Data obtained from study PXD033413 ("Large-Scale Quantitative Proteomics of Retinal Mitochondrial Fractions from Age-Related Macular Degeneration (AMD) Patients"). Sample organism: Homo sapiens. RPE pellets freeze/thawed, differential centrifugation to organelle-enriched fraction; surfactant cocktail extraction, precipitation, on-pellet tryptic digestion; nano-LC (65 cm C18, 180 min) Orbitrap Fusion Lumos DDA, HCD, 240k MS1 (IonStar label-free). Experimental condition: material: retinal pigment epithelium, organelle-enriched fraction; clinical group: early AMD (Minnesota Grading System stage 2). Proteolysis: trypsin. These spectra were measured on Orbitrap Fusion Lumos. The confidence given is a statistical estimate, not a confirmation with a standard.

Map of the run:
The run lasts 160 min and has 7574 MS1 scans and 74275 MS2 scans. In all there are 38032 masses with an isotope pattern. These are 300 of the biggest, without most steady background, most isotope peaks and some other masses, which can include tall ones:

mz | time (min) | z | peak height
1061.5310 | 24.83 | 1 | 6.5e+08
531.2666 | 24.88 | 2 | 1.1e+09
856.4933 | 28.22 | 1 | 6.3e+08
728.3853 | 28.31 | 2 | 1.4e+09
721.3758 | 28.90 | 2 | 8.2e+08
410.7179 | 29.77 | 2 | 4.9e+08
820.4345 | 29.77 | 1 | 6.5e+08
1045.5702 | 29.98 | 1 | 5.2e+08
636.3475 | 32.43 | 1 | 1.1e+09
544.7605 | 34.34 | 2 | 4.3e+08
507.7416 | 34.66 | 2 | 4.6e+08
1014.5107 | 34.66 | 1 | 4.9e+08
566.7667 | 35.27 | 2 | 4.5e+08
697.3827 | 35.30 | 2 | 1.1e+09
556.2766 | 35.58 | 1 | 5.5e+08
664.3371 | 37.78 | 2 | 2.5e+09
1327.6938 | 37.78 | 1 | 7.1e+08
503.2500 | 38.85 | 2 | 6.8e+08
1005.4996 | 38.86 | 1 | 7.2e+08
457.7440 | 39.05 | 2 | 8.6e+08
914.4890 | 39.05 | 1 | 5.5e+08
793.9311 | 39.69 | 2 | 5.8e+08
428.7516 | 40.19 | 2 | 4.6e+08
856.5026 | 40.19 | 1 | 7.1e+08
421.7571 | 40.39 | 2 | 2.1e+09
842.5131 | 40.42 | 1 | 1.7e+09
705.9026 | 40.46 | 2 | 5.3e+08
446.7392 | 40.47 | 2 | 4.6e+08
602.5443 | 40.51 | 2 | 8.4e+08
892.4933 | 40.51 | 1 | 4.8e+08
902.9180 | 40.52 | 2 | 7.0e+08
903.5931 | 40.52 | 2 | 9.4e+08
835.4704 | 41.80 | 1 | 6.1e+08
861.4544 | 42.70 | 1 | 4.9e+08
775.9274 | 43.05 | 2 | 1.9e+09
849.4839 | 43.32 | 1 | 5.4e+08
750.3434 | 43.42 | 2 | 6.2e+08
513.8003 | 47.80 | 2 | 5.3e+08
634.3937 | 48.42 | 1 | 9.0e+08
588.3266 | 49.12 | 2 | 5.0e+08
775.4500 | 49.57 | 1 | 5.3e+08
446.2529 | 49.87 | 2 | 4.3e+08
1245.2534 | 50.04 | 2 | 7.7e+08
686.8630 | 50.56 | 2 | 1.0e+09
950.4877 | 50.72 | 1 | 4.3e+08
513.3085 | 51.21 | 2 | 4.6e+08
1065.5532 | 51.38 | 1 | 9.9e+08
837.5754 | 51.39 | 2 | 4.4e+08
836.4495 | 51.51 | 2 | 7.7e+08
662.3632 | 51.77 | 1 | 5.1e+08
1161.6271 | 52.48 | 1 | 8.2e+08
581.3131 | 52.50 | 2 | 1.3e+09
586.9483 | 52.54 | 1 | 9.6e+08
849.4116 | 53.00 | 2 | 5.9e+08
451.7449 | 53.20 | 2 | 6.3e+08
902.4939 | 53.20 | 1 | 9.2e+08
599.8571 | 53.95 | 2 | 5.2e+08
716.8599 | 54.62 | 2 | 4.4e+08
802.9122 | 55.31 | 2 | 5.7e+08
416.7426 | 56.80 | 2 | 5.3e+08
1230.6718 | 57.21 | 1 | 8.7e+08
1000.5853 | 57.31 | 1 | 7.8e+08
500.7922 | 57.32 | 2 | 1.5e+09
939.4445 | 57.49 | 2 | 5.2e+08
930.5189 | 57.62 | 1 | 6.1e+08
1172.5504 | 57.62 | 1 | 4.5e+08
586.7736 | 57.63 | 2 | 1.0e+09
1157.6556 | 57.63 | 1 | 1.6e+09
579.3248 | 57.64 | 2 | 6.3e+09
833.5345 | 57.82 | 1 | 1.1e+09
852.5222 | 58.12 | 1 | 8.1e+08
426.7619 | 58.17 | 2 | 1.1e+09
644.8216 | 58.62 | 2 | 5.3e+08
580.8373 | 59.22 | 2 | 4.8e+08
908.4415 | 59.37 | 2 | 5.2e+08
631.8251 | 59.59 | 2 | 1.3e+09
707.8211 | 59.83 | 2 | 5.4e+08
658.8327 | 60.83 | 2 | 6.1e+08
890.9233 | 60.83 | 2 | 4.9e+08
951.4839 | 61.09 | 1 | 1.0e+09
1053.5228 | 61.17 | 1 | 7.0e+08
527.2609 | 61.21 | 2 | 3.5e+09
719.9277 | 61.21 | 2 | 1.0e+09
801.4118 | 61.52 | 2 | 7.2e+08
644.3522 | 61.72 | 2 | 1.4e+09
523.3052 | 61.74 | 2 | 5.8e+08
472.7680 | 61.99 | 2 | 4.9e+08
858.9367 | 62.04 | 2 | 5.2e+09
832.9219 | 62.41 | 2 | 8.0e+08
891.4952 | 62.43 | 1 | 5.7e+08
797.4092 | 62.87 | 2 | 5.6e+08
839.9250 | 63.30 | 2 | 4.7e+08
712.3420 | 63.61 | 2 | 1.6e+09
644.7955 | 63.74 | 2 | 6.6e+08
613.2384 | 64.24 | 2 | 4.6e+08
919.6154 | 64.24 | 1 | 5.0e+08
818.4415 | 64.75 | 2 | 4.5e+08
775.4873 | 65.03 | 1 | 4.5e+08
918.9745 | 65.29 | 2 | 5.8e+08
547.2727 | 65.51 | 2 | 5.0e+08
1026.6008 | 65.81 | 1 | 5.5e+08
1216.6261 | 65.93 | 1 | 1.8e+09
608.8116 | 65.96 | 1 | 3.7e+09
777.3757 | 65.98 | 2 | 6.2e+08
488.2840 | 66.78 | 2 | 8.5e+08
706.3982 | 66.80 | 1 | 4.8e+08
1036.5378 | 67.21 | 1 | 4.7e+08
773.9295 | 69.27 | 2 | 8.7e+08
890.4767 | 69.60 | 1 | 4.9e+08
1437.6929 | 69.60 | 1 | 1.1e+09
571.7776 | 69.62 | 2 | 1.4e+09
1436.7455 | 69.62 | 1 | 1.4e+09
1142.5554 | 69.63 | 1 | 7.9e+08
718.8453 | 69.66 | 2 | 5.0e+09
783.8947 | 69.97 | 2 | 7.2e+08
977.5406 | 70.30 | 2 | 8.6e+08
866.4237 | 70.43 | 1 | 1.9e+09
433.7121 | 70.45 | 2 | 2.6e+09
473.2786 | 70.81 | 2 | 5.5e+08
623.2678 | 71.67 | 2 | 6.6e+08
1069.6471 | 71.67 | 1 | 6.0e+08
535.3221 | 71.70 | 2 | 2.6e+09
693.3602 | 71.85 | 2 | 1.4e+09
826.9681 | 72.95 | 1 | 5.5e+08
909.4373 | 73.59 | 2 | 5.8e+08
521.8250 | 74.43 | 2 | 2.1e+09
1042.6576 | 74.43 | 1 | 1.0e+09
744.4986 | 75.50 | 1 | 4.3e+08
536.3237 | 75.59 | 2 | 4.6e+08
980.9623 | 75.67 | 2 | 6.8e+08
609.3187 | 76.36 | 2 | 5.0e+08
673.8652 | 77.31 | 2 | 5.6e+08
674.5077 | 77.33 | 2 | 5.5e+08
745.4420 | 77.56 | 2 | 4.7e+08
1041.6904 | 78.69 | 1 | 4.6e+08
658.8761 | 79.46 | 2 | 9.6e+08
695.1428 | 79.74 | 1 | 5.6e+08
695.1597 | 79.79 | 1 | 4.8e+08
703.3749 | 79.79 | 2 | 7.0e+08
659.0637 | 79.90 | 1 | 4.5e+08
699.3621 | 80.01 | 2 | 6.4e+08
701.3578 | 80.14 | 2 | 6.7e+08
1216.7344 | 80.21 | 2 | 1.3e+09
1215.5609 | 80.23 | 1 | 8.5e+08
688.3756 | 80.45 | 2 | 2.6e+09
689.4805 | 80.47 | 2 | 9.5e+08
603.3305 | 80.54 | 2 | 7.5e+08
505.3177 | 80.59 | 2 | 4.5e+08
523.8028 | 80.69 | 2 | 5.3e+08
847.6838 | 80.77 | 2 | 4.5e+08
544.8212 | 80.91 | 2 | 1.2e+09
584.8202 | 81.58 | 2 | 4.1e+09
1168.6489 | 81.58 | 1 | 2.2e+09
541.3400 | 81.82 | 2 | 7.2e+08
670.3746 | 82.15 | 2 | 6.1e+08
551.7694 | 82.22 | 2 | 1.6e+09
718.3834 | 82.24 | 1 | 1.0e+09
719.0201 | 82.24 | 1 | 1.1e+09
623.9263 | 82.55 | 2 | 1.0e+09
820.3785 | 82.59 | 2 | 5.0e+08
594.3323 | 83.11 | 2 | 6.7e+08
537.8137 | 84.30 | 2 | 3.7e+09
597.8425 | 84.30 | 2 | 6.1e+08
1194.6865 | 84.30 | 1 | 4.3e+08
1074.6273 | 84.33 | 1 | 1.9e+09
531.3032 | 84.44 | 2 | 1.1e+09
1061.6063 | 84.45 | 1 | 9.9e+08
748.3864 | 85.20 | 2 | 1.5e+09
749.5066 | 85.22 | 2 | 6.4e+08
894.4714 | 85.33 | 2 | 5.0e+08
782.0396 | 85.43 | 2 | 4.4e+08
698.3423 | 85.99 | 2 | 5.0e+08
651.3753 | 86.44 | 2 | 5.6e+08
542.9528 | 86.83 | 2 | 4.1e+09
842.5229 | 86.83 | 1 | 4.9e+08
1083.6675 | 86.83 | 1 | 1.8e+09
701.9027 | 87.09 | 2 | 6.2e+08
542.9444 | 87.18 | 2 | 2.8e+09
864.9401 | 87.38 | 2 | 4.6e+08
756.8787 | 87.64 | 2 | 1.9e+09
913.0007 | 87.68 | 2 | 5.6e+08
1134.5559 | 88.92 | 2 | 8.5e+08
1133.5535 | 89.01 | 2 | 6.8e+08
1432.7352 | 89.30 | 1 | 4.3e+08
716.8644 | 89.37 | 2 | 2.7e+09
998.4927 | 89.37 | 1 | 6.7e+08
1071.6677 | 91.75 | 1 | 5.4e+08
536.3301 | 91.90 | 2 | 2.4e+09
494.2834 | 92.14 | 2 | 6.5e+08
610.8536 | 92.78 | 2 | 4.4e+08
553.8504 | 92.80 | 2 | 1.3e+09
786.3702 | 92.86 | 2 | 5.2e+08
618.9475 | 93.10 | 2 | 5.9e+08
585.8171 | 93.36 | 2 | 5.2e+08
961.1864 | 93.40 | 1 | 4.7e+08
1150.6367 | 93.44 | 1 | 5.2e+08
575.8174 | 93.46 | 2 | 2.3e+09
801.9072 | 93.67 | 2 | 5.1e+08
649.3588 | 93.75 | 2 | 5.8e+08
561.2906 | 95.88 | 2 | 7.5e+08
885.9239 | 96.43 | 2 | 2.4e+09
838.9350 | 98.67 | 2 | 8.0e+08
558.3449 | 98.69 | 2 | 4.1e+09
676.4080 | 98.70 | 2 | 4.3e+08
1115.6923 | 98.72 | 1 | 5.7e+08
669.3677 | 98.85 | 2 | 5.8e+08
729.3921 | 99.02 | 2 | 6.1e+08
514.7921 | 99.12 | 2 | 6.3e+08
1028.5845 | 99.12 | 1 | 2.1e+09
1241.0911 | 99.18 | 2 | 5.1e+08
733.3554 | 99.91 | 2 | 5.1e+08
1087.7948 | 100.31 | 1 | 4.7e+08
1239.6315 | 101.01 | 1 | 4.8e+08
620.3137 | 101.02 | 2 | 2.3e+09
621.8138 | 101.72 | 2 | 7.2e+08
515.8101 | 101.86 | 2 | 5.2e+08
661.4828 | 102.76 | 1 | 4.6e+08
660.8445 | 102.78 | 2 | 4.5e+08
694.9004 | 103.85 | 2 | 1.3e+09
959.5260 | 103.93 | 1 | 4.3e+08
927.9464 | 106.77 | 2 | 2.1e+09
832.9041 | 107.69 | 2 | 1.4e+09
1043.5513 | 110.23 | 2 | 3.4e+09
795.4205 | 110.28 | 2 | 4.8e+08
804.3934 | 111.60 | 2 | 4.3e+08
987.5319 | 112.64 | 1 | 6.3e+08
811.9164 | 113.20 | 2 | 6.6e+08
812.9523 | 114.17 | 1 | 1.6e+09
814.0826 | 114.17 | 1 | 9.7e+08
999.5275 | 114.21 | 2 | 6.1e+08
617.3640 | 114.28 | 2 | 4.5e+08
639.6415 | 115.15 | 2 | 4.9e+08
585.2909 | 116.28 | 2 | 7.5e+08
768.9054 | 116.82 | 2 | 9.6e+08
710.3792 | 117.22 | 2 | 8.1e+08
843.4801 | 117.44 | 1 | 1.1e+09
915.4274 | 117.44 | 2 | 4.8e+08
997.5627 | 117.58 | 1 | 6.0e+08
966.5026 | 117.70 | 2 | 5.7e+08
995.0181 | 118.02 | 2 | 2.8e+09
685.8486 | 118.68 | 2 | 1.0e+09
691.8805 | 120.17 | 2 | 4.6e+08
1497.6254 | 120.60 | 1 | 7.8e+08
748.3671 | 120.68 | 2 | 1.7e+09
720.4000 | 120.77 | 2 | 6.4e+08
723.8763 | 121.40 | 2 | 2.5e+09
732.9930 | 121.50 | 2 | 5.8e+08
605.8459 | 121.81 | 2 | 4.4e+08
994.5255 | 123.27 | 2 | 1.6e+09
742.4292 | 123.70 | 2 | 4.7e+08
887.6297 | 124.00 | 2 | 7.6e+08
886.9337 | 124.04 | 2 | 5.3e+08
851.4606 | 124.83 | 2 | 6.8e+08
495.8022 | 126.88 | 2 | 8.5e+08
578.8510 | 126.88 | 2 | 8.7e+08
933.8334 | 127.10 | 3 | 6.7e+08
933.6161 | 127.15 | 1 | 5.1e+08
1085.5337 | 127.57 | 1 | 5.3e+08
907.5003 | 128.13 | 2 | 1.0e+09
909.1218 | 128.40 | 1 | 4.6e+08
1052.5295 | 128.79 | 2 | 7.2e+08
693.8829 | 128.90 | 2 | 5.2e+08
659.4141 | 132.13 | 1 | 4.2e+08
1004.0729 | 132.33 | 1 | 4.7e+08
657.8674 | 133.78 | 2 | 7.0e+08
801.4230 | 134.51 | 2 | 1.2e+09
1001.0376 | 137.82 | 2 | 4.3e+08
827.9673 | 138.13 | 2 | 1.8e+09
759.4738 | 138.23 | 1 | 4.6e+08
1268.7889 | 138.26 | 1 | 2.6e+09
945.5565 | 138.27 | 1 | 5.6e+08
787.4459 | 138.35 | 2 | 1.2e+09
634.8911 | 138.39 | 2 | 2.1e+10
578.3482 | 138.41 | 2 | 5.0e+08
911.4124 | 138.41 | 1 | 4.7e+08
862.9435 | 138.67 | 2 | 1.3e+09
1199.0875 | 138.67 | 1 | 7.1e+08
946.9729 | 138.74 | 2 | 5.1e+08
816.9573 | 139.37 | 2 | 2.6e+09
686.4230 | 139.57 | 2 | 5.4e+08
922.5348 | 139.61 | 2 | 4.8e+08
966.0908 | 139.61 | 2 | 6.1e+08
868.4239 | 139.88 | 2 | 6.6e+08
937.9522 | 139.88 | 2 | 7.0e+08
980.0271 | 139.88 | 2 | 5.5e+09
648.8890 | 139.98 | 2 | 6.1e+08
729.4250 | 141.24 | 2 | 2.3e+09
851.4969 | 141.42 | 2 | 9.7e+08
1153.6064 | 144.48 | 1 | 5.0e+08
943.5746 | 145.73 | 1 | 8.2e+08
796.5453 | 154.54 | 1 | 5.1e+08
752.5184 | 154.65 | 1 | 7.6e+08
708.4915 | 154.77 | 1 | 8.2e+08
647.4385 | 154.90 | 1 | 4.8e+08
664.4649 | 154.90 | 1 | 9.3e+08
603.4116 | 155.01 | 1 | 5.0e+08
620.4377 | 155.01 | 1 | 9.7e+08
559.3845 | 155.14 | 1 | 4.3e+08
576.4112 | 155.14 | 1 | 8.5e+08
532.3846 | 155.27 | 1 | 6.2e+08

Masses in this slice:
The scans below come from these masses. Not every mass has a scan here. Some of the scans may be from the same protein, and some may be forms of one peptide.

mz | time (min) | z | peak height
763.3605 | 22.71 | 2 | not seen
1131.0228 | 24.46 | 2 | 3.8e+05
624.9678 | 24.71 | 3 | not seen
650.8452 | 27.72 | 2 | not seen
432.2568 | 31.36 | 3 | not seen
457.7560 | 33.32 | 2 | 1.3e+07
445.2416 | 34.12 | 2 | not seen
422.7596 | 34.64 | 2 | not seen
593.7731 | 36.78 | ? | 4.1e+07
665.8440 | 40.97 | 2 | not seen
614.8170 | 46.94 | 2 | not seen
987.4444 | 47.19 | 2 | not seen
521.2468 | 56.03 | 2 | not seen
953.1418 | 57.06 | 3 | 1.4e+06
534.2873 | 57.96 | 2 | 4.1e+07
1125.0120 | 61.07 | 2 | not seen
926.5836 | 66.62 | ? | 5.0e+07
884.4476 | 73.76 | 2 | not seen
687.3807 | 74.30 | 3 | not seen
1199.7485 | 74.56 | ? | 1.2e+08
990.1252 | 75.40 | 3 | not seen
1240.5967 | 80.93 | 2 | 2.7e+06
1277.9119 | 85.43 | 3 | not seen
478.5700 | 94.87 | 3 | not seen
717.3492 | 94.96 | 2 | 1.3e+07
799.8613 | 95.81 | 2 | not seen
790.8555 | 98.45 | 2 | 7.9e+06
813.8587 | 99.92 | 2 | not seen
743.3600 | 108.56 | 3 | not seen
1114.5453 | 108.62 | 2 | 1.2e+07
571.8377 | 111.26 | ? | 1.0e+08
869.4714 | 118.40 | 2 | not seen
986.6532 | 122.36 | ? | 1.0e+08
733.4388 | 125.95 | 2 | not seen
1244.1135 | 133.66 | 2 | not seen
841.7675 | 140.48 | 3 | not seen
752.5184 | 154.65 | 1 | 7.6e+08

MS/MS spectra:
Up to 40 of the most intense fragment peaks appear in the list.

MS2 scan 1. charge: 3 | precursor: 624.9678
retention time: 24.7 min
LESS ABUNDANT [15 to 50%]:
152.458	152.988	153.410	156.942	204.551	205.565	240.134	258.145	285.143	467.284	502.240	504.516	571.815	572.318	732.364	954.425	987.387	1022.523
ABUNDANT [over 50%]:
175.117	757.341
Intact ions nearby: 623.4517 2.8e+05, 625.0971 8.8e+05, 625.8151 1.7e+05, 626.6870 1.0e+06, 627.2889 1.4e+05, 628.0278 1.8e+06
Annotated peaks:
| m/z | ion |
|---|---|
| 175.117 | y1 +R |
| 285.143 | y4++ +HQE |
| 757.341 | y6 +MG |
| 240.134 | b2 +[Gln->pyro-Glu]-QK |
| 502.240 | b9++ |
Plausible peptides:
- [Gln->pyro-Glu]-QKYPHHASAIMGHQER - 0.90

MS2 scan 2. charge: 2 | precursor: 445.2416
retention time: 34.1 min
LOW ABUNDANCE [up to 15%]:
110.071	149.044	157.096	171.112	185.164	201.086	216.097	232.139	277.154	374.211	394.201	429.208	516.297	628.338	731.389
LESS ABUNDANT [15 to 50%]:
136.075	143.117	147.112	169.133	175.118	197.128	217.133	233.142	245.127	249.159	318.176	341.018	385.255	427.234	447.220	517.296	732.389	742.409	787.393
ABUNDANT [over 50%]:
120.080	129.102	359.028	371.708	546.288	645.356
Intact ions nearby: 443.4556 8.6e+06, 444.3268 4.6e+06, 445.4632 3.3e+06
Annotated peaks:
| m/z | ion |
|---|---|
| 147.112 | y1 +K |
| 318.176 | y3 +NG |
| 447.220 | y4 +E |
| 546.288 | y5 +V |
| 645.356 | y6 +V |
| 742.409 | y7 +P |
| 371.708 | y7++ |
| 245.127 | b2 +FP |
| 129.102 | y1-H2O |
| 429.208 | y4-H2O |
| 217.133 | a2 |
| 169.133 | int. PV-CO |
| 197.128 | int. PV |
| 120.080 | immonium F |
Plausible peptides:
- FPVVENGK - 0.99

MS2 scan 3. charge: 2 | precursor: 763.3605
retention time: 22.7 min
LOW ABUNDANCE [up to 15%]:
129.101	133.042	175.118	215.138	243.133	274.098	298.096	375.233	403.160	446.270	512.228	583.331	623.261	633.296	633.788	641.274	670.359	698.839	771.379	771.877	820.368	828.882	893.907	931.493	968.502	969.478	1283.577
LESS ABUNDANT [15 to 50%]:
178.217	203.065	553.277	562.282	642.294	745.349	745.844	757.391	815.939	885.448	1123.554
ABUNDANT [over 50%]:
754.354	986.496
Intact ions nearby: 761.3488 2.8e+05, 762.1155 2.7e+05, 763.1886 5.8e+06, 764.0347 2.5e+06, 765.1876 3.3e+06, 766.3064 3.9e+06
Annotated peaks:
| m/z | ion |
|---|---|
| 175.118 | y1 +R |
| 375.233 | y3 +SL |
| 446.270 | y4 +A |
| 583.331 | y5 +H |
| 670.359 | y6 +S |
| 757.391 | y7 +S |
| 885.448 | y8 +Q |
| 986.496 | y9 +T |
| 1123.554 | y10 +H |
| 562.282 | y10++ |
| 1283.577 | y11 +C[Carbamidomethyl] |
| 642.294 | y11++ |
| 698.839 | y12++ +L |
| 243.133 | b2 +EL |
| 403.160 | b3 +C[Carbamidomethyl] |
| 641.274 | b5 +HT |
| 969.478 | y9-NH3 |
| 553.277 | y10-H2O++ |
| 633.296 | y11-H2O++ |
| 633.788 | y11-NH3++ |
| 623.261 | b5-H2O |
| 215.138 | a2 |
| 754.354 | precursor-H2O++ |
| 298.096 | int. C[Carbamidomethyl]H |
| 512.228 | int. LC[Carbamidomethyl]HT |
| 133.042 | immonium C(cam) |
Plausible peptides:
- ELC[Carbamidomethyl]HTQSSHASLR - 0.99

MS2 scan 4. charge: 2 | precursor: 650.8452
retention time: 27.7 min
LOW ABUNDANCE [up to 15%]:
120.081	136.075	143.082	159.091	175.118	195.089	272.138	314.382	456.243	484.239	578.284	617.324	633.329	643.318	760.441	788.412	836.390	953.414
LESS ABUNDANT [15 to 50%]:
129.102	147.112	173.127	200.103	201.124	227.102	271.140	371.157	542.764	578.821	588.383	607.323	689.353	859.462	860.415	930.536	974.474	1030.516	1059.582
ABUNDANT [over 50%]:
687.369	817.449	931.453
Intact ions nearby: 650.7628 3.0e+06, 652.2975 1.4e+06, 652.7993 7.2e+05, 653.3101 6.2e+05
Annotated peaks:
| m/z | ion |
|---|---|
| 147.112 | y1 +K |
| 588.383 | y5 |
| 760.441 | y7 +GD |
| 817.449 | y8 +G |
| 930.536 | y9 +L |
| 1059.582 | y10 +E |
| 578.821 | y11++ +P |
| 607.323 | y12++ +G |
| 371.157 | b4 |
| 484.239 | b5 +L |
| 129.102 | y1-H2O |
| 456.243 | a5 |
Plausible peptides:
- SGPELGGDATIRK - 0.99

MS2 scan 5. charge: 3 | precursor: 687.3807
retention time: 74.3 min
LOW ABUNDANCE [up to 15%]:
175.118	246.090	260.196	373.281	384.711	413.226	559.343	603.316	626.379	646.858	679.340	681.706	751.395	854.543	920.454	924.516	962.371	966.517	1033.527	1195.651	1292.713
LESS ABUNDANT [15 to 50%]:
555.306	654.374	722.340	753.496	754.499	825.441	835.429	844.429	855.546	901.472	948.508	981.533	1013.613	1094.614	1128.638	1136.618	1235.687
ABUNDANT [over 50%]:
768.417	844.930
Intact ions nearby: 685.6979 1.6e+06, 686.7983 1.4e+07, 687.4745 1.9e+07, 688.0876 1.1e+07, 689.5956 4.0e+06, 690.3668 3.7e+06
Annotated peaks:
| m/z | ion |
|---|---|
| 260.196 | y2 +LK |
| 373.281 | y3 +L |
| 559.343 | y5 +AD |
| 825.441 | y7 +HE |
| 413.226 | y7++ |
| 924.516 | y8 +V |
| 981.533 | y9 +G |
| 1094.614 | y10 +L |
| 1195.651 | y11 +T |
| 1292.713 | y12 +P |
| 646.858 | y12++ |
| 555.306 | b5 |
| 654.374 | b6 +V |
| 768.417 | b7 +N |
| 384.711 | b7++ |
| 966.517 | b9 +PT |
| 1136.618 | b11 +LG |
| 1235.687 | b12 +V |
| 751.395 | b14++ +HE |
| 844.429 | b16++ +AD |
| 948.508 | b9-H2O |
| 835.429 | b16-H2O++ |
| 626.379 | a6 |
| 681.706 | precursor-NH3+++ |
| 844.930 | b16++ iso1 |
Plausible peptides:
- VRAPMVNPTLGVHEADLLK - 0.99

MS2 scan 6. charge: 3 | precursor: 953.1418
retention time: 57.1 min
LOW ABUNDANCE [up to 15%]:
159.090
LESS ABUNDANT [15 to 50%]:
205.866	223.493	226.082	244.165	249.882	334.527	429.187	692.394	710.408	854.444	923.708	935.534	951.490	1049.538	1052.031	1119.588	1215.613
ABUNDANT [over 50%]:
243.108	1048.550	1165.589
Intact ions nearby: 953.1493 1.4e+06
Annotated peaks:
| m/z | ion |
|---|---|
| 244.165 | y2 +PK |
| 854.444 | y8 |
| 951.490 | y9 +P |
| 1048.550 | y10 +P |
| 1119.588 | y11 +A |
| 1052.031 | y19++ |
| 1165.589 | y21++ +NL |
| 243.108 | b2 +NQ |
| 429.187 | b3 +W |
| 226.082 | b2-NH3 |
| 159.090 | immonium W |
Plausible peptides:
- NQWVNLNEPEEEKKAPPPPPTSMPK - 0.90

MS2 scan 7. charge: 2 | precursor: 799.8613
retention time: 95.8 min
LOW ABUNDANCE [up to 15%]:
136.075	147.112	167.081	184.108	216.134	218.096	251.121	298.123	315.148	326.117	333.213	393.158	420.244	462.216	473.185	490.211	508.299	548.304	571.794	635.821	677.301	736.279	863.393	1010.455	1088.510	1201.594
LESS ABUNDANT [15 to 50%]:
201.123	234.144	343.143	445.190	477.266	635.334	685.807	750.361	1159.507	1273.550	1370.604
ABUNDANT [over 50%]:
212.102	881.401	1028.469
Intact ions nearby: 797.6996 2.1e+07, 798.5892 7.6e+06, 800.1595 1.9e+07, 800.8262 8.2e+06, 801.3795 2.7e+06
Annotated peaks:
| m/z | ion |
|---|---|
| 147.112 | y1 +K |
| 234.144 | y2 +S |
| 333.213 | y3 +V |
| 420.244 | y4 +S |
| 477.266 | y5 +G |
| 548.304 | y6 +A |
| 635.334 | y7 +S |
| 750.361 | y8 +D |
| 881.401 | y9 +M |
| 1028.469 | y10 +F |
| 1159.507 | y11 +M |
| 1273.550 | y12 +N |
| 1370.604 | y13 +P |
| 685.807 | y13++ |
| 216.134 | y2-H2O |
| 863.393 | y9-H2O |
| 1010.455 | y10-H2O |
| 201.123 | a2 |
| 184.108 | int. PN-CO |
| 212.102 | int. PN |
| 343.143 | int. PNM |
| 393.158 | int. NMF |
| 490.211 | int. PNMF |
| 736.279 | int. PNMFMD |
Plausible peptides:
- DIPNMFMDSAGSVSK - 0.99

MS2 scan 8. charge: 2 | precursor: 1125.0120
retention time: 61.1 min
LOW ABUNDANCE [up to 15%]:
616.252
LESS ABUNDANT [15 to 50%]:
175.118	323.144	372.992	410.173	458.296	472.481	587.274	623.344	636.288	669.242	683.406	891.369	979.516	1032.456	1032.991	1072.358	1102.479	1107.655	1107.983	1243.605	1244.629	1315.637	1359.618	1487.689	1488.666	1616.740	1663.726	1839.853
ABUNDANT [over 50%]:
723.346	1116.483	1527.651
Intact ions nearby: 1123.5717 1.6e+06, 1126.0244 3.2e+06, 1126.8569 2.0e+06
Annotated peaks:
| m/z | ion |
|---|---|
| 175.118 | y1 +R |
| 623.344 | y5 |
| 979.516 | y9 |
| 1243.605 | y11 +TY |
| 1487.689 | y13 +ED |
| 1839.853 | y16 +SHQ |
| 1032.456 | y18++ +HS |
| 323.144 | b3 +ANH |
| 410.173 | b4 +S |
| 891.369 | b8 |
| 616.252 | b6-H2O |
| 1116.483 | precursor-NH3++ |
Plausible peptides:
- ANHSSHQEDTYGALDFTLSR - 0.90

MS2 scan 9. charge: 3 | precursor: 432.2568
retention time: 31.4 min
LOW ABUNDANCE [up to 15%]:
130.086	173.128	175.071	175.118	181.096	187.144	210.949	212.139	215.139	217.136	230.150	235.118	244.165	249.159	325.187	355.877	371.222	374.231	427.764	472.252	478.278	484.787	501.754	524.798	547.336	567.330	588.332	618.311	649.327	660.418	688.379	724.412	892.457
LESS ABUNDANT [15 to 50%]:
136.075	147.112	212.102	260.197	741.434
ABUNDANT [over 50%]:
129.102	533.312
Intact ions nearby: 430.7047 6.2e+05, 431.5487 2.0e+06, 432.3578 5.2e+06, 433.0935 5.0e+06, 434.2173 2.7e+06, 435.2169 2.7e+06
Annotated peaks:
| m/z | ion |
|---|---|
| 175.118 | y1 +R |
| 741.434 | y6 |
| 371.222 | y6++ |
| 427.764 | y7++ +I |
| 484.787 | y8++ +N |
| 533.312 | y9++ +P |
| 355.877 | y9+++ |
| 230.150 | b2 +TK |
| 724.412 | y6-NH3 |
| 524.798 | y9-NH3++ |
| 212.139 | b2-H2O |
| 325.187 | int. PNI |
Plausible peptides:
- TKPNIPEAIRR - 0.99

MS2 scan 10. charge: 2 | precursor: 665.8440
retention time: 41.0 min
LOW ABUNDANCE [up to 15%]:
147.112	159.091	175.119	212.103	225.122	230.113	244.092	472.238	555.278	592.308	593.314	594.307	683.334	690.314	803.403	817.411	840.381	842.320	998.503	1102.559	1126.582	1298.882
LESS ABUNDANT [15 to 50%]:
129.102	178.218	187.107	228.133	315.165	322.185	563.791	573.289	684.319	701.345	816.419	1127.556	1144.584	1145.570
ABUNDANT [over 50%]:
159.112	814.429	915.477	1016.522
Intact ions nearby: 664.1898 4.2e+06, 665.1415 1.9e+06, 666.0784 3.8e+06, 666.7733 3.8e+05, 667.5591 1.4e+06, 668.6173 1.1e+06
Annotated peaks:
| m/z | ion |
|---|---|
| 147.112 | y1 +K |
| 472.238 | y4 +D[Dehydrated]EV |
| 573.289 | y5 +T |
| 701.345 | y6 +Q |
| 814.429 | y7 +L |
| 915.477 | y8 +T |
| 1016.522 | y9 +T |
| 1144.584 | y10 +Q |
| 187.107 | b2 +SV |
| 315.165 | b3 +Q |
| 129.102 | y1-H2O |
| 555.278 | y5-H2O |
| 683.334 | y6-H2O |
| 684.319 | y6-NH3 |
| 998.503 | y9-H2O |
| 1127.556 | y10-NH3 |
| 563.791 | y10-H2O++ |
| 159.112 | a2 |
| 212.103 | int. QT-H2O |
| 228.133 | int. VQ |
| 230.113 | int. QT |
Plausible peptides:
- SVQTTLQTD[Dehydrated]EVK - 0.75
- SVQTTLQTDE[Dehydrated]VK - 0.10
Positional isomers that this scan does not fully resolve.

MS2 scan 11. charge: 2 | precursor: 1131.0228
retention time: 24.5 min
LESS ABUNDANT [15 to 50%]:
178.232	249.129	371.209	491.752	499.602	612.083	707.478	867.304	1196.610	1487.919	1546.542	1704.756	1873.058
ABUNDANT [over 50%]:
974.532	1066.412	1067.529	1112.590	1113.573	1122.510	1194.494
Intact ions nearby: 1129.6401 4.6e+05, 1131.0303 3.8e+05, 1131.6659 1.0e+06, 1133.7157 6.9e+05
Annotated peaks:
| m/z | ion |
|---|---|
| 371.209 | y3 +SHK |
| 1067.529 | y10 |
| 867.304 | b8 |
| 1066.412 | b10 +AQ |
| 1194.494 | b11 +K |
| 1704.756 | b16 |
| 1122.510 | precursor-NH3++ |
Plausible peptides:
- [Gln->pyro-Glu]-QEHSGSEEAQKPNLEGSVSHK - 0.90

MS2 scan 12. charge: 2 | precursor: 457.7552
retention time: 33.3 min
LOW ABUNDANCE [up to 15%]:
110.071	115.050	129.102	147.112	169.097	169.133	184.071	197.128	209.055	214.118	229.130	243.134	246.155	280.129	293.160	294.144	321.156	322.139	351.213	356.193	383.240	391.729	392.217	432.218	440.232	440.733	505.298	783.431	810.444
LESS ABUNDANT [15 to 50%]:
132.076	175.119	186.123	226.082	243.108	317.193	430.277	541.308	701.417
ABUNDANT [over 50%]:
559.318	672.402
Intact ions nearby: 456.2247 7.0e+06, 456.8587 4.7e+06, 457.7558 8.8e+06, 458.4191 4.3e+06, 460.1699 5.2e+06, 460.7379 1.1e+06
Annotated peaks:
| m/z | ion |
|---|---|
| 175.119 | y1 +R |
| 246.155 | y2 +A |
| 317.193 | y3 +A |
| 430.277 | y4 +L |
| 559.318 | y5 +E |
| 672.402 | y6 +L |
| 243.108 | b2 +NQ |
| 356.193 | b3 +L |
| 229.130 | y2-NH3 |
| 541.308 | y5-H2O |
| 783.431 | y7-NH3 |
| 391.729 | y7-H2O++ |
| 392.217 | y7-NH3++ |
| 226.082 | b2-NH3 |
| 243.134 | int. LE |
Plausible peptides:
- NQLELAAR - 0.99

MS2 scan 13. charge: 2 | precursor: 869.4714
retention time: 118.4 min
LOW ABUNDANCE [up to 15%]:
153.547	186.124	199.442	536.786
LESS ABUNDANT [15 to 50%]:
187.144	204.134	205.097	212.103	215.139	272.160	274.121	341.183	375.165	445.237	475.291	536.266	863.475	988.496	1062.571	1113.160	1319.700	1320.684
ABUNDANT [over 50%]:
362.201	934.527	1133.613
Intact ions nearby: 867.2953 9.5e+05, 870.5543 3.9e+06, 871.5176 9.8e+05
Annotated peaks:
| m/z | ion |
|---|---|
| 204.134 | y2 +GK |
| 362.201 | y4 +SA |
| 475.291 | y5 +I |
| 863.475 | y9 |
| 934.527 | y10 +A |
| 1062.571 | y11 +Q |
| 1133.613 | y12 +A |
| 1319.700 | y14 +SV |
| 215.139 | b2 +TL |
| 272.160 | b3 +G |
| 186.124 | y2-H2O |
| 187.144 | a2 |
| 205.097 | int. GF |
Plausible peptides:
- TLGFSVAQATSSLISAGK - 0.99

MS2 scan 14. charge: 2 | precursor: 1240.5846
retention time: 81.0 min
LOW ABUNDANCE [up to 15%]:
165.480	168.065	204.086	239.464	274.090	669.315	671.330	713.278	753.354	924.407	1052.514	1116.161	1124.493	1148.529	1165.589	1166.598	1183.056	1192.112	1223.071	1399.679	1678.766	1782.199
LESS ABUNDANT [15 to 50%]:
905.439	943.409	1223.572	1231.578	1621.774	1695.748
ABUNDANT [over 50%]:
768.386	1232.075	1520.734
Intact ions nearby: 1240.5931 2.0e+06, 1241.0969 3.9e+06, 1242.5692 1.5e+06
Annotated peaks:
| m/z | ion |
|---|---|
| 671.330 | y7 |
| 768.386 | y8 +P |
| 905.439 | y9 +H |
| 1052.514 | y10 +F |
| 1165.589 | y11 +L |
| 1520.734 | y14 +PEE |
| 1621.774 | y15 +T |
| 713.278 | b8-H2O |
| 943.409 | b10-NH3 |
| 1695.748 | b16-NH3 |
| 1231.578 | precursor-H2O++ |
| 1232.075 | precursor-NH3++ |
| 753.354 | int. PEELFH |
| 1166.598 | y11 iso1 |
Plausible peptides:
- QGGASQSDKTPEELFHPLGAD[Dehydrated]SQV - 0.30
- QGGASQSDKTPEELFHPLGADS[Dehydrated]QV - 0.05
Positional isomers that this scan does not fully resolve.

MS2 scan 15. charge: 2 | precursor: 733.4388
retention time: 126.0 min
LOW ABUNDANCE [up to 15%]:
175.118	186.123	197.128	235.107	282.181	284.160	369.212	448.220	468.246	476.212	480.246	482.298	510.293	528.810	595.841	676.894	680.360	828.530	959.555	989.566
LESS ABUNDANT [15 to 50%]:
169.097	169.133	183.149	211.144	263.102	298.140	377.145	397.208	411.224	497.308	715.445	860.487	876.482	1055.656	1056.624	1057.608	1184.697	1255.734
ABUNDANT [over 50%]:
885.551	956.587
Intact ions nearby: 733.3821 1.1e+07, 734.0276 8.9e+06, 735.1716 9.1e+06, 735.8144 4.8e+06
Annotated peaks:
| m/z | ion |
|---|---|
| 175.118 | y1 +R |
| 715.445 | y6 |
| 828.530 | y7 +L |
| 885.551 | y8 +G |
| 956.587 | y9 +A |
| 1055.656 | y10 +V |
| 1184.697 | y11 +E |
| 1255.734 | y12 +A |
| 676.894 | y13++ +P |
| 211.144 | b2 +LP |
| 282.181 | b3 +A |
| 411.224 | b4 +E |
| 510.293 | b5 +V |
| 183.149 | a2 |
| 482.298 | a5 |
| 169.097 | int. PA |
| 298.140 | int. PAE |
| 397.208 | int. PAEV |
| 468.246 | int. PAEVA |
Plausible peptides:
- LPAEVAGLSQVLLR - 0.99

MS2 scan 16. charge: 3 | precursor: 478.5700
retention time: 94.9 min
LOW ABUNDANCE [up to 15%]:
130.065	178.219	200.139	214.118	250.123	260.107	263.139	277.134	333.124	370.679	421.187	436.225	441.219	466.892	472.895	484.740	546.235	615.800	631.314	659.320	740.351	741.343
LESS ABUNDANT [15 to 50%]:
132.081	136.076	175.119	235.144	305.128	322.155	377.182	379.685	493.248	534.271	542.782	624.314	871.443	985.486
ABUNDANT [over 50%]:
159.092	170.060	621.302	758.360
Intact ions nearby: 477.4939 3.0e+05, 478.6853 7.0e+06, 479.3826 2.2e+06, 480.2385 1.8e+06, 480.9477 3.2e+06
Annotated peaks:
| m/z | ion |
|---|---|
| 175.119 | y1 +R |
| 421.187 | y3 +MD |
| 534.271 | y4 +L |
| 621.302 | y5 +S |
| 758.360 | y6 +H |
| 379.685 | y6++ |
| 871.443 | y7 +L |
| 436.225 | y7++ |
| 985.486 | y8 +N |
| 493.248 | y8++ |
| 542.782 | y9++ +V |
| 624.314 | y10++ +Y |
| 740.351 | y6-H2O |
| 370.679 | y6-H2O++ |
| 484.740 | y8-NH3++ |
| 615.800 | y10-NH3++ |
| 546.235 | b4-NH3 |
| 659.320 | b5-NH3 |
| 322.155 | a2 |
| 472.895 | precursor-NH3+++ |
| 214.118 | int. VN |
| 235.144 | int. YV-CO |
| 263.139 | int. YV |
| 377.182 | int. YVN |
| 136.076 | immonium Y |
| 159.092 | immonium W |
Plausible peptides:
- WYVNLHSLMDR - 0.99

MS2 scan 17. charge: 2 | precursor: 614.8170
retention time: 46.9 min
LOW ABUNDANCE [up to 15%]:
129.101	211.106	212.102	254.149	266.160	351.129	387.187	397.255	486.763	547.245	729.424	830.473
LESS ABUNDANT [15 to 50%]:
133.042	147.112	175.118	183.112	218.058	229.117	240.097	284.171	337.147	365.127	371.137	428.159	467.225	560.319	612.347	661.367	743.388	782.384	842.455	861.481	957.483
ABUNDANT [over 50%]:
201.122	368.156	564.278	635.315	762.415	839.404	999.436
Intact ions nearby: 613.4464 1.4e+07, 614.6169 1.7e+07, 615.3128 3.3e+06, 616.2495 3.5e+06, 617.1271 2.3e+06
Annotated peaks:
| m/z | ion |
|---|---|
| 147.112 | y1 +K |
| 284.171 | y2 +H |
| 397.255 | y3 +L |
| 560.319 | y4 +Y |
| 661.367 | y5 +T |
| 762.415 | y6 +T |
| 861.481 | y7 +V |
| 486.763 | y8++ +Q[Ammonia-loss] |
| 368.156 | b3 +QQQ[Ammonia-loss] |
| 467.225 | b4 +V |
| 129.101 | y1-H2O |
| 266.160 | y2-H2O |
| 240.097 | b2-NH3 |
| 351.129 | b3-NH3 |
Plausible peptides:
- QQQ[Ammonia-loss]VTTYLHK - 0.45
- QQ[Ammonia-loss]QVTTYLHK - 0.15
- Q[Ammonia-loss]QQVTTYLHK - 0.15
Positional isomers that this scan does not fully resolve.

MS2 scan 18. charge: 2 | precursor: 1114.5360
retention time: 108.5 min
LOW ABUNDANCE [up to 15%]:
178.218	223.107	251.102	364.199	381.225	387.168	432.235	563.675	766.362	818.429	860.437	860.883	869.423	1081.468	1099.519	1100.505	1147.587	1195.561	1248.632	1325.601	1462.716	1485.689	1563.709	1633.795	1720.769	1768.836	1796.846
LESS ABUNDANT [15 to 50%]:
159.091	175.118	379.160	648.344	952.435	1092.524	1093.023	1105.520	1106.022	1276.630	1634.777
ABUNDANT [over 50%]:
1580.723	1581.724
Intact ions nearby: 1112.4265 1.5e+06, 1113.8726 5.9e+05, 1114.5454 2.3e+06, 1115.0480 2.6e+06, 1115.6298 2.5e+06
Annotated peaks:
| m/z | ion |
|---|---|
| 175.118 | y1 +R |
| 432.235 | y3 +WA |
| 766.362 | y6 +GNY |
| 952.435 | y7 +W |
| 1081.468 | y8 +E |
| 1325.601 | y10 +MI |
| 1580.723 | y13 +PGT |
| 251.102 | b2 +SY |
| 379.160 | b3 +Q |
| 648.344 | b5 +LR |
| 1147.587 | b10 |
| 1276.630 | b11 +E |
| 1462.716 | b12 +W |
| 1796.846 | b15 +GNY |
| 1563.709 | y13-NH3 |
| 223.107 | a2 |
| 1248.632 | a11 |
| 1768.836 | a15 |
| 1105.520 | precursor-H2O++ |
| 1106.022 | precursor-NH3++ |
| 387.168 | int. PGTM |
| 159.091 | immonium W |
| 1581.724 | y13 iso1 |
Plausible peptides:
- SYQLRPGTMIEWGNYWAR - 0.99

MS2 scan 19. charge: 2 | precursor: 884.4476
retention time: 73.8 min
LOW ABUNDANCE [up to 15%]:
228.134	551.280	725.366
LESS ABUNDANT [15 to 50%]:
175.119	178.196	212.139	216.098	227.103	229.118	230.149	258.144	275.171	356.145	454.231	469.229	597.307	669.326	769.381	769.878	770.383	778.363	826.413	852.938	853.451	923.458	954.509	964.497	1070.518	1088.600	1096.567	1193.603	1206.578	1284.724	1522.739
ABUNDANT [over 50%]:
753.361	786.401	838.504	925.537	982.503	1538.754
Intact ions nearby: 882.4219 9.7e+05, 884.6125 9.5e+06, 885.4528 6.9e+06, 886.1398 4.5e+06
Annotated peaks:
| m/z | ion |
|---|---|
| 786.401 | y8 |
| 923.458 | y9 +H |
| 1070.518 | y10 +F |
| 1538.754 | y14 |
| 769.878 | y14++ |
| 230.149 | b2 +KT |
| 982.503 | b8 |
| 1522.739 | b14 |
| 228.134 | y2-H2O |
| 229.118 | y2-NH3 |
| 769.381 | y8-NH3 |
| 212.139 | b2-H2O |
| 964.497 | b8-H2O |
| 753.361 | b14-NH3++ |
| 954.509 | a8 |
| 216.098 | int. SQ |
| 227.103 | int. PE |
| 356.145 | int. PEE |
| 454.231 | int. PLGAD |
| 469.229 | int. PEEL |
| 770.383 | y14++ iso1 |
Plausible peptides:
- KTPEELFHPLGADSQV - 0.90

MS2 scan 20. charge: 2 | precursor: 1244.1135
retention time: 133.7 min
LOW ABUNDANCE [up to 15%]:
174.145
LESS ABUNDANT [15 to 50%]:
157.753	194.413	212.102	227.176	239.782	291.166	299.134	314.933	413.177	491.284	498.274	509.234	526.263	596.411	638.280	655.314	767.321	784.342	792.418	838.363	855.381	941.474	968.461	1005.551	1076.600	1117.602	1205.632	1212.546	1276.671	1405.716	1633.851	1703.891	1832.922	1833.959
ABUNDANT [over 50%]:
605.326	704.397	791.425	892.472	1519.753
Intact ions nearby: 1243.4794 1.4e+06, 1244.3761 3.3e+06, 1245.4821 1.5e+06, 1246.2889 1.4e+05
Annotated peaks:
| m/z | ion |
|---|---|
| 291.166 | y3 +GSK |
| 491.284 | y5 +SL |
| 605.326 | y6 +N |
| 704.397 | y7 +V |
| 791.425 | y8 +S |
| 892.472 | y9 +T |
| 1005.551 | y10 +I |
| 1076.600 | y11 +A |
| 1205.632 | y12 +E |
| 1276.671 | y13 +A |
| 1405.716 | y14 +E |
| 1519.753 | y15 +N |
| 1703.891 | y17 +AI |
| 1832.922 | y18 +E |
| 212.102 | b2 +PN |
| 299.134 | b3 +S |
| 413.177 | b4 +N |
| 526.263 | b5 +L |
| 655.314 | b6 +E |
| 784.342 | b7 +E |
| 855.381 | b8 +A |
| 968.461 | b9 +I |
| 509.234 | b5-NH3 |
| 638.280 | b6-NH3 |
| 767.321 | b7-NH3 |
| 838.363 | b8-NH3 |
Plausible peptides:
- PNSNLEEAINEAEAITSVNSLGSK - 0.98

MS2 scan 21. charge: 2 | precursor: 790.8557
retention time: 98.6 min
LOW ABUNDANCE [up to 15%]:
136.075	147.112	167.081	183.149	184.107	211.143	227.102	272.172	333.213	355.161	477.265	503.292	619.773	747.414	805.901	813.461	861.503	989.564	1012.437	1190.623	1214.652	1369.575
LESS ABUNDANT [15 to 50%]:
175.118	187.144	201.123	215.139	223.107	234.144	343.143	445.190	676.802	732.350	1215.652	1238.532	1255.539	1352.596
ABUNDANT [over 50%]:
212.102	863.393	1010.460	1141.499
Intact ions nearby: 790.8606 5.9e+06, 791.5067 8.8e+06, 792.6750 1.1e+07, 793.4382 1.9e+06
Against scan 7, the neutral mass is about 18.01 Da lighter. Shared peaks include that scan's y1, y2, y3 and y5. Shifted by that mass: scan 7's y8 to 732.350, y9 to 863.393, y10 to 1010.460, y11 to 1141.499, y12 to 1255.539.
Annotated peaks:
| m/z | ion |
|---|---|
| 147.112 | y1 +K |
| 234.144 | y2 +S |
| 333.213 | y3 +V |
| 477.265 | y5 +GS |
| 732.350 | y8 +D[Dehydrated]SA |
| 863.393 | y9 +M |
| 1010.460 | y10 +F |
| 1141.499 | y11 +M |
| 1255.539 | y12 +N |
| 1352.596 | y13 +P |
| 676.802 | y13++ |
| 201.123 | a2 |
| 183.149 | int. IP-CO |
| 184.107 | int. PN-CO |
| 211.143 | int. IP |
| 212.102 | int. PN |
| 343.143 | int. PNM |
Plausible peptides:
- DIPNMFMD[Dehydrated]SAGSVSK - 0.65
- DIPNMFMDS[Dehydrated]AGSVSK - 0.20
Positional isomers that this scan does not fully resolve.

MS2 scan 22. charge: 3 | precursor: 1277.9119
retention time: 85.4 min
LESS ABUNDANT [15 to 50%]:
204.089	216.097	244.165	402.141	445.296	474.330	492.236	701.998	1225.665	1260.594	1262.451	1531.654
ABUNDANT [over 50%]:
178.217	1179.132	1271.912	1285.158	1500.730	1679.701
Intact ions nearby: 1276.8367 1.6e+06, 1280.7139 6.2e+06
Annotated peaks:
| m/z | ion |
|---|---|
| 474.330 | y4 |
| 1225.665 | y11 |
| 1179.132 | y21++ |
| 1285.158 | y23++ +PD |
| 216.097 | b2 +SQ |
| 1262.451 | b11 |
| 1271.912 | precursor-NH3+++ |
Plausible peptides:
- SQENEEDGEEDPDRYVC[Carbamidomethyl]SGVPGRPPGLEEELTLK isolated at M+1 - 0.55

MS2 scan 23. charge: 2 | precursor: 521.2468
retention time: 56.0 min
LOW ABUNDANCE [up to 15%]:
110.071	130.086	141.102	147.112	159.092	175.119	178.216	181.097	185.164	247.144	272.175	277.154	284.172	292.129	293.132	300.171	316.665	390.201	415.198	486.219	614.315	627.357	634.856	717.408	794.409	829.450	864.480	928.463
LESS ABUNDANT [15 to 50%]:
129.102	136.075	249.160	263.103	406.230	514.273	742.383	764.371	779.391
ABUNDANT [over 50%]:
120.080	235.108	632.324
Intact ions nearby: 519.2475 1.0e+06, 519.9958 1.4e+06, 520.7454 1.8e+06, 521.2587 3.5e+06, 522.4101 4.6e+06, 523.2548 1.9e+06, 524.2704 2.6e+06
Annotated peaks:
| m/z | ion |
|---|---|
| 147.112 | y1 +K |
| 406.230 | y4 +TGT |
| 632.324 | y6 +PE |
| 316.665 | y6++ |
| 779.391 | y7 +F |
| 390.201 | y7++ |
| 263.103 | b2 +DF |
| 129.102 | y1-H2O |
| 130.086 | y1-NH3 |
| 614.315 | y6-H2O |
| 235.108 | a2 |
| 486.219 | int. PETGT |
| 120.080 | immonium F |
Plausible peptides:
- DFFPETGTK - 0.99

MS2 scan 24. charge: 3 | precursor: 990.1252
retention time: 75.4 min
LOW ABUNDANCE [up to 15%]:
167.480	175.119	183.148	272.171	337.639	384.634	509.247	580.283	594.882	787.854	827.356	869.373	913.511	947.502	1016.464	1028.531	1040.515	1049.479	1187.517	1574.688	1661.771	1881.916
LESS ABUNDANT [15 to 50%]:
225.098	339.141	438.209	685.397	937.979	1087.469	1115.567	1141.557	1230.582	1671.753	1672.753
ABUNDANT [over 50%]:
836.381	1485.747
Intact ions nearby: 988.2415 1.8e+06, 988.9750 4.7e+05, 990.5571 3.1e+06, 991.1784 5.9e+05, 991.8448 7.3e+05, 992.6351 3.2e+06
Annotated peaks:
| m/z | ion |
|---|---|
| 175.119 | y1 +R |
| 1574.688 | y14 |
| 787.854 | y14++ |
| 1671.753 | y15 +P |
| 836.381 | y15++ |
| 225.098 | b2 +SH |
| 339.141 | b3 +N |
| 438.209 | b4 +V |
| 509.247 | b5 +A |
| 580.283 | b6 +A |
| 1087.469 | b11 |
| 1672.753 | y15 iso1 |
Plausible peptides:
- SHNVAAGSYEAPLPPGSFHGDFAYGTYR - 0.90

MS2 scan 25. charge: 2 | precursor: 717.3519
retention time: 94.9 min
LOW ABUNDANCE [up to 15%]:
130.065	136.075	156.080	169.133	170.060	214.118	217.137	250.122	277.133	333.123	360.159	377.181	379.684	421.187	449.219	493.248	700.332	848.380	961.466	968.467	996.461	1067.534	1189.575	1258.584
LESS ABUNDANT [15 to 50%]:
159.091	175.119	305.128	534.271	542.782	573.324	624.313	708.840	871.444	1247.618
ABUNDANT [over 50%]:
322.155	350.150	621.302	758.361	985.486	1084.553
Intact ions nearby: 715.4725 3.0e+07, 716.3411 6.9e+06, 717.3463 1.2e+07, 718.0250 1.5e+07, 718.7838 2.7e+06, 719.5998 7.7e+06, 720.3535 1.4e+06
Same neutral mass as scan 16, in a different charge state and at about the same time. Shared peaks include scan 16's y5, y6, y6++, y7, y8, y8++, y9++ and y10++.
Annotated peaks:
| m/z | ion |
|---|---|
| 175.119 | y1 +R |
| 421.187 | y3 +MD |
| 534.271 | y4 +L |
| 621.302 | y5 +S |
| 758.361 | y6 +H |
| 379.684 | y6++ |
| 871.444 | y7 +L |
| 985.486 | y8 +N |
| 493.248 | y8++ |
| 1084.553 | y9 +V |
| 542.782 | y9++ |
| 1247.618 | y10 +Y |
| 624.313 | y10++ |
| 350.150 | b2 +WY |
| 449.219 | b3 +V |
| 968.467 | y8-NH3 |
| 1067.534 | y9-NH3 |
| 322.155 | a2 |
| 708.840 | precursor-NH3++ |
| 214.118 | int. VN |
| 360.159 | int. LMD |
| 377.181 | int. YVN |
| 136.075 | immonium Y |
| 159.091 | immonium W |
Plausible peptides:
- WYVNLHSLMDR - 0.99

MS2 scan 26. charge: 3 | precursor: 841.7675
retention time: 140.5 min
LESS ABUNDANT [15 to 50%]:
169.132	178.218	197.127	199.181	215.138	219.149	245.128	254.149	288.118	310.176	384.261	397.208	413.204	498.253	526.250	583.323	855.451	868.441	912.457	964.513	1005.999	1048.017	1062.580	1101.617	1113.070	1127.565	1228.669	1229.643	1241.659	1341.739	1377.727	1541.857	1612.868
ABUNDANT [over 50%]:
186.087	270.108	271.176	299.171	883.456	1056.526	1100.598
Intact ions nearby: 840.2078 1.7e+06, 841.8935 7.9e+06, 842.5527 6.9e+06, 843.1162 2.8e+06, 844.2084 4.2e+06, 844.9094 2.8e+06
Annotated peaks:
| m/z | ion |
|---|---|
| 310.176 | y2 +YK |
| 397.208 | y3 +S |
| 526.250 | y4 +T[Formyl] |
| 883.456 | y7 +PFI |
| 1377.727 | y11 |
| 868.441 | y15++ |
| 1005.999 | y18++ +STS |
| 1056.526 | y19++ +T |
| 1113.070 | y20++ +L |
| 186.087 | b3 +GGA |
| 299.171 | b4 +L |
| 1048.017 | y19-NH3++ |
| 271.176 | a4 |
Plausible peptides:
- GGALLTSTSGPGFHLMLPFIT[Formyl]SYK - 0.35

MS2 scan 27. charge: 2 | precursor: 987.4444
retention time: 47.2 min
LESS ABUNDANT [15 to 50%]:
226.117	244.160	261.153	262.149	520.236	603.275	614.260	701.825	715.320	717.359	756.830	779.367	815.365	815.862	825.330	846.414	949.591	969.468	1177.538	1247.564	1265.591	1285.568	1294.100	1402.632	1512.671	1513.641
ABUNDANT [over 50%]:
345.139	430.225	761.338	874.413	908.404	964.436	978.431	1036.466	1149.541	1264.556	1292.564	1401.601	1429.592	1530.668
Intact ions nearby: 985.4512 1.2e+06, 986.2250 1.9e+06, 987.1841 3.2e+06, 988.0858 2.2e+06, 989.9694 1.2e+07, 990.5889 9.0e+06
Annotated peaks: no ion series assigned
Plausible peptides: unidentified

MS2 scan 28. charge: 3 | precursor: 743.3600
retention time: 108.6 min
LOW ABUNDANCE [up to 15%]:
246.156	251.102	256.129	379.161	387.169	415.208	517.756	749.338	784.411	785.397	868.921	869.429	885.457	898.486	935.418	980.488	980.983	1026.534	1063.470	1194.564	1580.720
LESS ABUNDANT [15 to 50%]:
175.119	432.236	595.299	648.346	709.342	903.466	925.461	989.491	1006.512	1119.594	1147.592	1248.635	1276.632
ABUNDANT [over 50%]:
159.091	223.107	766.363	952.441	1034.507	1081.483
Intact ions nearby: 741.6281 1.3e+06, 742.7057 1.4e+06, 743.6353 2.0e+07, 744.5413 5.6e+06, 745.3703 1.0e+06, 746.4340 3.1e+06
Same neutral mass as scan 18, at another charge and at about the same time. Recurring here: scan 18's b10, b11, y1, y3, y6, y7, y8 and y13.
Annotated peaks:
| m/z | ion |
|---|---|
| 175.119 | y1 +R |
| 246.156 | y2 +A |
| 432.236 | y3 +W |
| 595.299 | y4 +Y |
| 709.342 | y5 +N |
| 766.363 | y6 +G |
| 952.441 | y7 +W |
| 1081.483 | y8 +E |
| 1194.564 | y9 +I |
| 1580.720 | y13 |
| 868.921 | y14++ +R |
| 925.461 | y15++ +L |
| 989.491 | y16++ +Q |
| 251.102 | b2 +SY |
| 379.161 | b3 +Q |
| 648.346 | b5 +LR |
| 903.466 | b8 +PGT |
| 1034.507 | b9 +M |
| 517.756 | b9++ |
| 1147.592 | b10 +I |
| 1276.632 | b11 +E |
| 415.208 | y3-NH3 |
| 749.338 | y6-NH3 |
| 935.418 | y7-NH3 |
| 1063.470 | y8-H2O |
| 980.488 | y16-H2O++ |
| 980.983 | y16-NH3++ |
| 784.411 | b7-H2O |
| 785.397 | b7-NH3 |
| 885.457 | b8-H2O |
| 223.107 | a2 |
| 1006.512 | a9 |
| 1119.594 | a10 |
| 1248.635 | a11 |
| 256.129 | int. PGT |
| 387.169 | int. PGTM |
| 159.091 | immonium W |
| 869.429 | y14++ iso1 |
Plausible peptides:
- SYQLRPGTMIEWGNYWAR - 0.99

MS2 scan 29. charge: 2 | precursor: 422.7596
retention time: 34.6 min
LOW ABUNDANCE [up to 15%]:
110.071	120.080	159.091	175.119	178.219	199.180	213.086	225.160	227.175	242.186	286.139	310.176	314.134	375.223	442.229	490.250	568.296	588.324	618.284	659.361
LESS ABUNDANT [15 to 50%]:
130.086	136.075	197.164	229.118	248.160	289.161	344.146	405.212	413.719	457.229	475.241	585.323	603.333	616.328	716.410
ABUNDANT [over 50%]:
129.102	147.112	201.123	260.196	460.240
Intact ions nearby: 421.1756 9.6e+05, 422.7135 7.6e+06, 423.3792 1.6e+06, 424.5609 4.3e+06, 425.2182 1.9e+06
Annotated peaks:
| m/z | ion |
|---|---|
| 147.112 | y1 +K |
| 260.196 | y2 +I |
| 375.223 | y3 +D |
| 490.250 | y4 +D |
| 603.333 | y5 +L |
| 242.186 | b2 +KL |
| 585.323 | b5 +LDD |
| 129.102 | y1-H2O |
| 130.086 | y1-NH3 |
| 225.160 | b2-NH3 |
| 568.296 | b5-NH3 |
| 344.146 | int. LDD |
| 457.229 | int. LLDD |
Plausible peptides:
- KLLDDIK - 0.99

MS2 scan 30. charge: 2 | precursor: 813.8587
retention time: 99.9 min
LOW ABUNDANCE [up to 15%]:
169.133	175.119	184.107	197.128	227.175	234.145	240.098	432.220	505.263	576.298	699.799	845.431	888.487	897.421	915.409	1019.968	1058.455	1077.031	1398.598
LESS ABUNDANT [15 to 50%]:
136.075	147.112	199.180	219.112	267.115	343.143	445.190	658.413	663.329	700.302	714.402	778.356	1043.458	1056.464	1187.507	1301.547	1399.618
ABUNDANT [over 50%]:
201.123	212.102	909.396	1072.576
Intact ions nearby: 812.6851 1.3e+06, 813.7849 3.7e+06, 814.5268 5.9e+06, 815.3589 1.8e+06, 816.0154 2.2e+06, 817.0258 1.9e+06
Compared with scan 7, this peptide measures about 27.99 Da heavier. Shared peaks include scan 7's y1 and y2. Shifted by that mass: that scan's y5 to 505.263, y6 to 576.298, y7 to 663.329, y8 to 778.356, y9 to 909.396.
Annotated peaks:
| m/z | ion |
|---|---|
| 147.112 | y1 +K |
| 234.145 | y2 +S |
| 505.263 | y5 +GS[Formyl]V |
| 576.298 | y6 +A |
| 663.329 | y7 +S |
| 778.356 | y8 +D |
| 909.396 | y9 +M |
| 1056.464 | y10 +F |
| 1187.507 | y11 +M |
| 1301.547 | y12 +N |
| 1398.598 | y13 +P |
| 699.799 | y13++ |
| 201.123 | a2 |
| 343.143 | int. PNM |
| 700.302 | y13++ iso1 |
Plausible peptides:
- DIPNMFMDSAGS[Formyl]VSK - 0.85

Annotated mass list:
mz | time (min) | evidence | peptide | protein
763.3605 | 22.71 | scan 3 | ELC[Carbamidomethyl]HTQSSHASLR | RRBP1
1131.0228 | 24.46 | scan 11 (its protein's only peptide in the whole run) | [Gln->pyro-Glu]-QEHSGSEEAQKPNLEGSVSHK | PEX26 (rests on one peptide)
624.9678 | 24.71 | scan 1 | [Gln->pyro-Glu]-QKYPHHASAIMGHQER | KIAA1217
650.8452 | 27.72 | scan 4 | SGPELGGDATIRK | ANKH
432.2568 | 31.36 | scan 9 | TKPNIPEAIRR | ERLIN2
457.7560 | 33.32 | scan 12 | NQLELAAR | OXA1L
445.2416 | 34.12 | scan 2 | FPVVENGK | CD46 (or a close relative)
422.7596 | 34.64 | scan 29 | KLLDDIK | STXBP3
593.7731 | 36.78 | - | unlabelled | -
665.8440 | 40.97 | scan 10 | SVQTTLQTD[Dehydrated]EVK (site uncertain) | ERLIN2 (or a close relative)
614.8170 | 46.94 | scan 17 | QQQ[Ammonia-loss]VTTYLHK (only a guess) | POMT2, if the peptide is right
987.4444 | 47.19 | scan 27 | unlabelled | -
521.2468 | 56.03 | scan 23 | DFFPETGTK | YARS2
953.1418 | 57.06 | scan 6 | NQWVNLNEPEEEKKAPPPPPTSMPK | SEC16A
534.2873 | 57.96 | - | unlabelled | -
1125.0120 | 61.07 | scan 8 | ANHSSHQEDTYGALDFTLSR | SEC16A
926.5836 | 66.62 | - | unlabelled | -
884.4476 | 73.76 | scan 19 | KTPEELFHPLGADSQV | SLC2A1
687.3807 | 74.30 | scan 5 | VRAPMVNPTLGVHEADLLK | NNT
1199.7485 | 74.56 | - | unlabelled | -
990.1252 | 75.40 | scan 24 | SHNVAAGSYEAPLPPGSFHGDFAYGTYR | SEC16A
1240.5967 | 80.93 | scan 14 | QGGASQSDKTPEELFHPLGAD[Dehydrated]SQV (only a guess) | SLC2A1, if the peptide is right
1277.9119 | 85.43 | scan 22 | SQENEEDGEEDPDRYVC[Carbamidomethyl]SGVPGRPPGLEEELTLK isolated at M+1 (uncertain) | PSEN2, if the peptide is right
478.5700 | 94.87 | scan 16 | WYVNLHSLMDR | ENDOD1
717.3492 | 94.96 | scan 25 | WYVNLHSLMDR | ENDOD1
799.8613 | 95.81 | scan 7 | DIPNMFMDSAGSVSK | ERLIN2
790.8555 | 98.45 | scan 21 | DIPNMFMD[Dehydrated]SAGSVSK (site uncertain) | ERLIN2
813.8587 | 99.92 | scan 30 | DIPNMFMDSAGS[Formyl]VSK | ERLIN2
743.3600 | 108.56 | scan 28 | SYQLRPGTMIEWGNYWAR | NIPSNAP2
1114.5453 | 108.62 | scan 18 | SYQLRPGTMIEWGNYWAR | NIPSNAP2
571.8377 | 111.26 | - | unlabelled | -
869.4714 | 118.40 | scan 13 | TLGFSVAQATSSLISAGK | SETD9
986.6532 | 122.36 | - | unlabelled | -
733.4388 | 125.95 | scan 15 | LPAEVAGLSQVLLR | POMT2
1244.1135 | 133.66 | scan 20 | PNSNLEEAINEAEAITSVNSLGSK | ENDOD1
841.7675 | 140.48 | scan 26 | GGALLTSTSGPGFHLMLPFIT[Formyl]SYK (only a guess) | ERLIN2, if the peptide is right
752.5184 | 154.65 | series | likely an ethoxylated polymer, in a series 44.026 Da apart in neutral mass | -

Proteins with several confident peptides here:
- Scans 6, 8 and 24: 3 peptides of Protein transport protein Sec16A (SEC16A, O15027). These scans cover residues 981-1000, 1382-1409 and 2138-2162 of its 2357 residues.
- Scans 7, 9, 10, 21 and 30: 3 peptides of Erlin-2 (ERLIN2, O94905). These scans cover residues 61-72, 171-181 and 300-314 of its 339 residues. 1 of the peptides could also come from a close relative. Scan 26 may belong here too.
- Scans 16, 20 and 25: 2 peptides of Endonuclease domain-containing 1 protein (ENDOD1, O94919). These scans cover residues 104-127 and 174-184 of its 500 residues.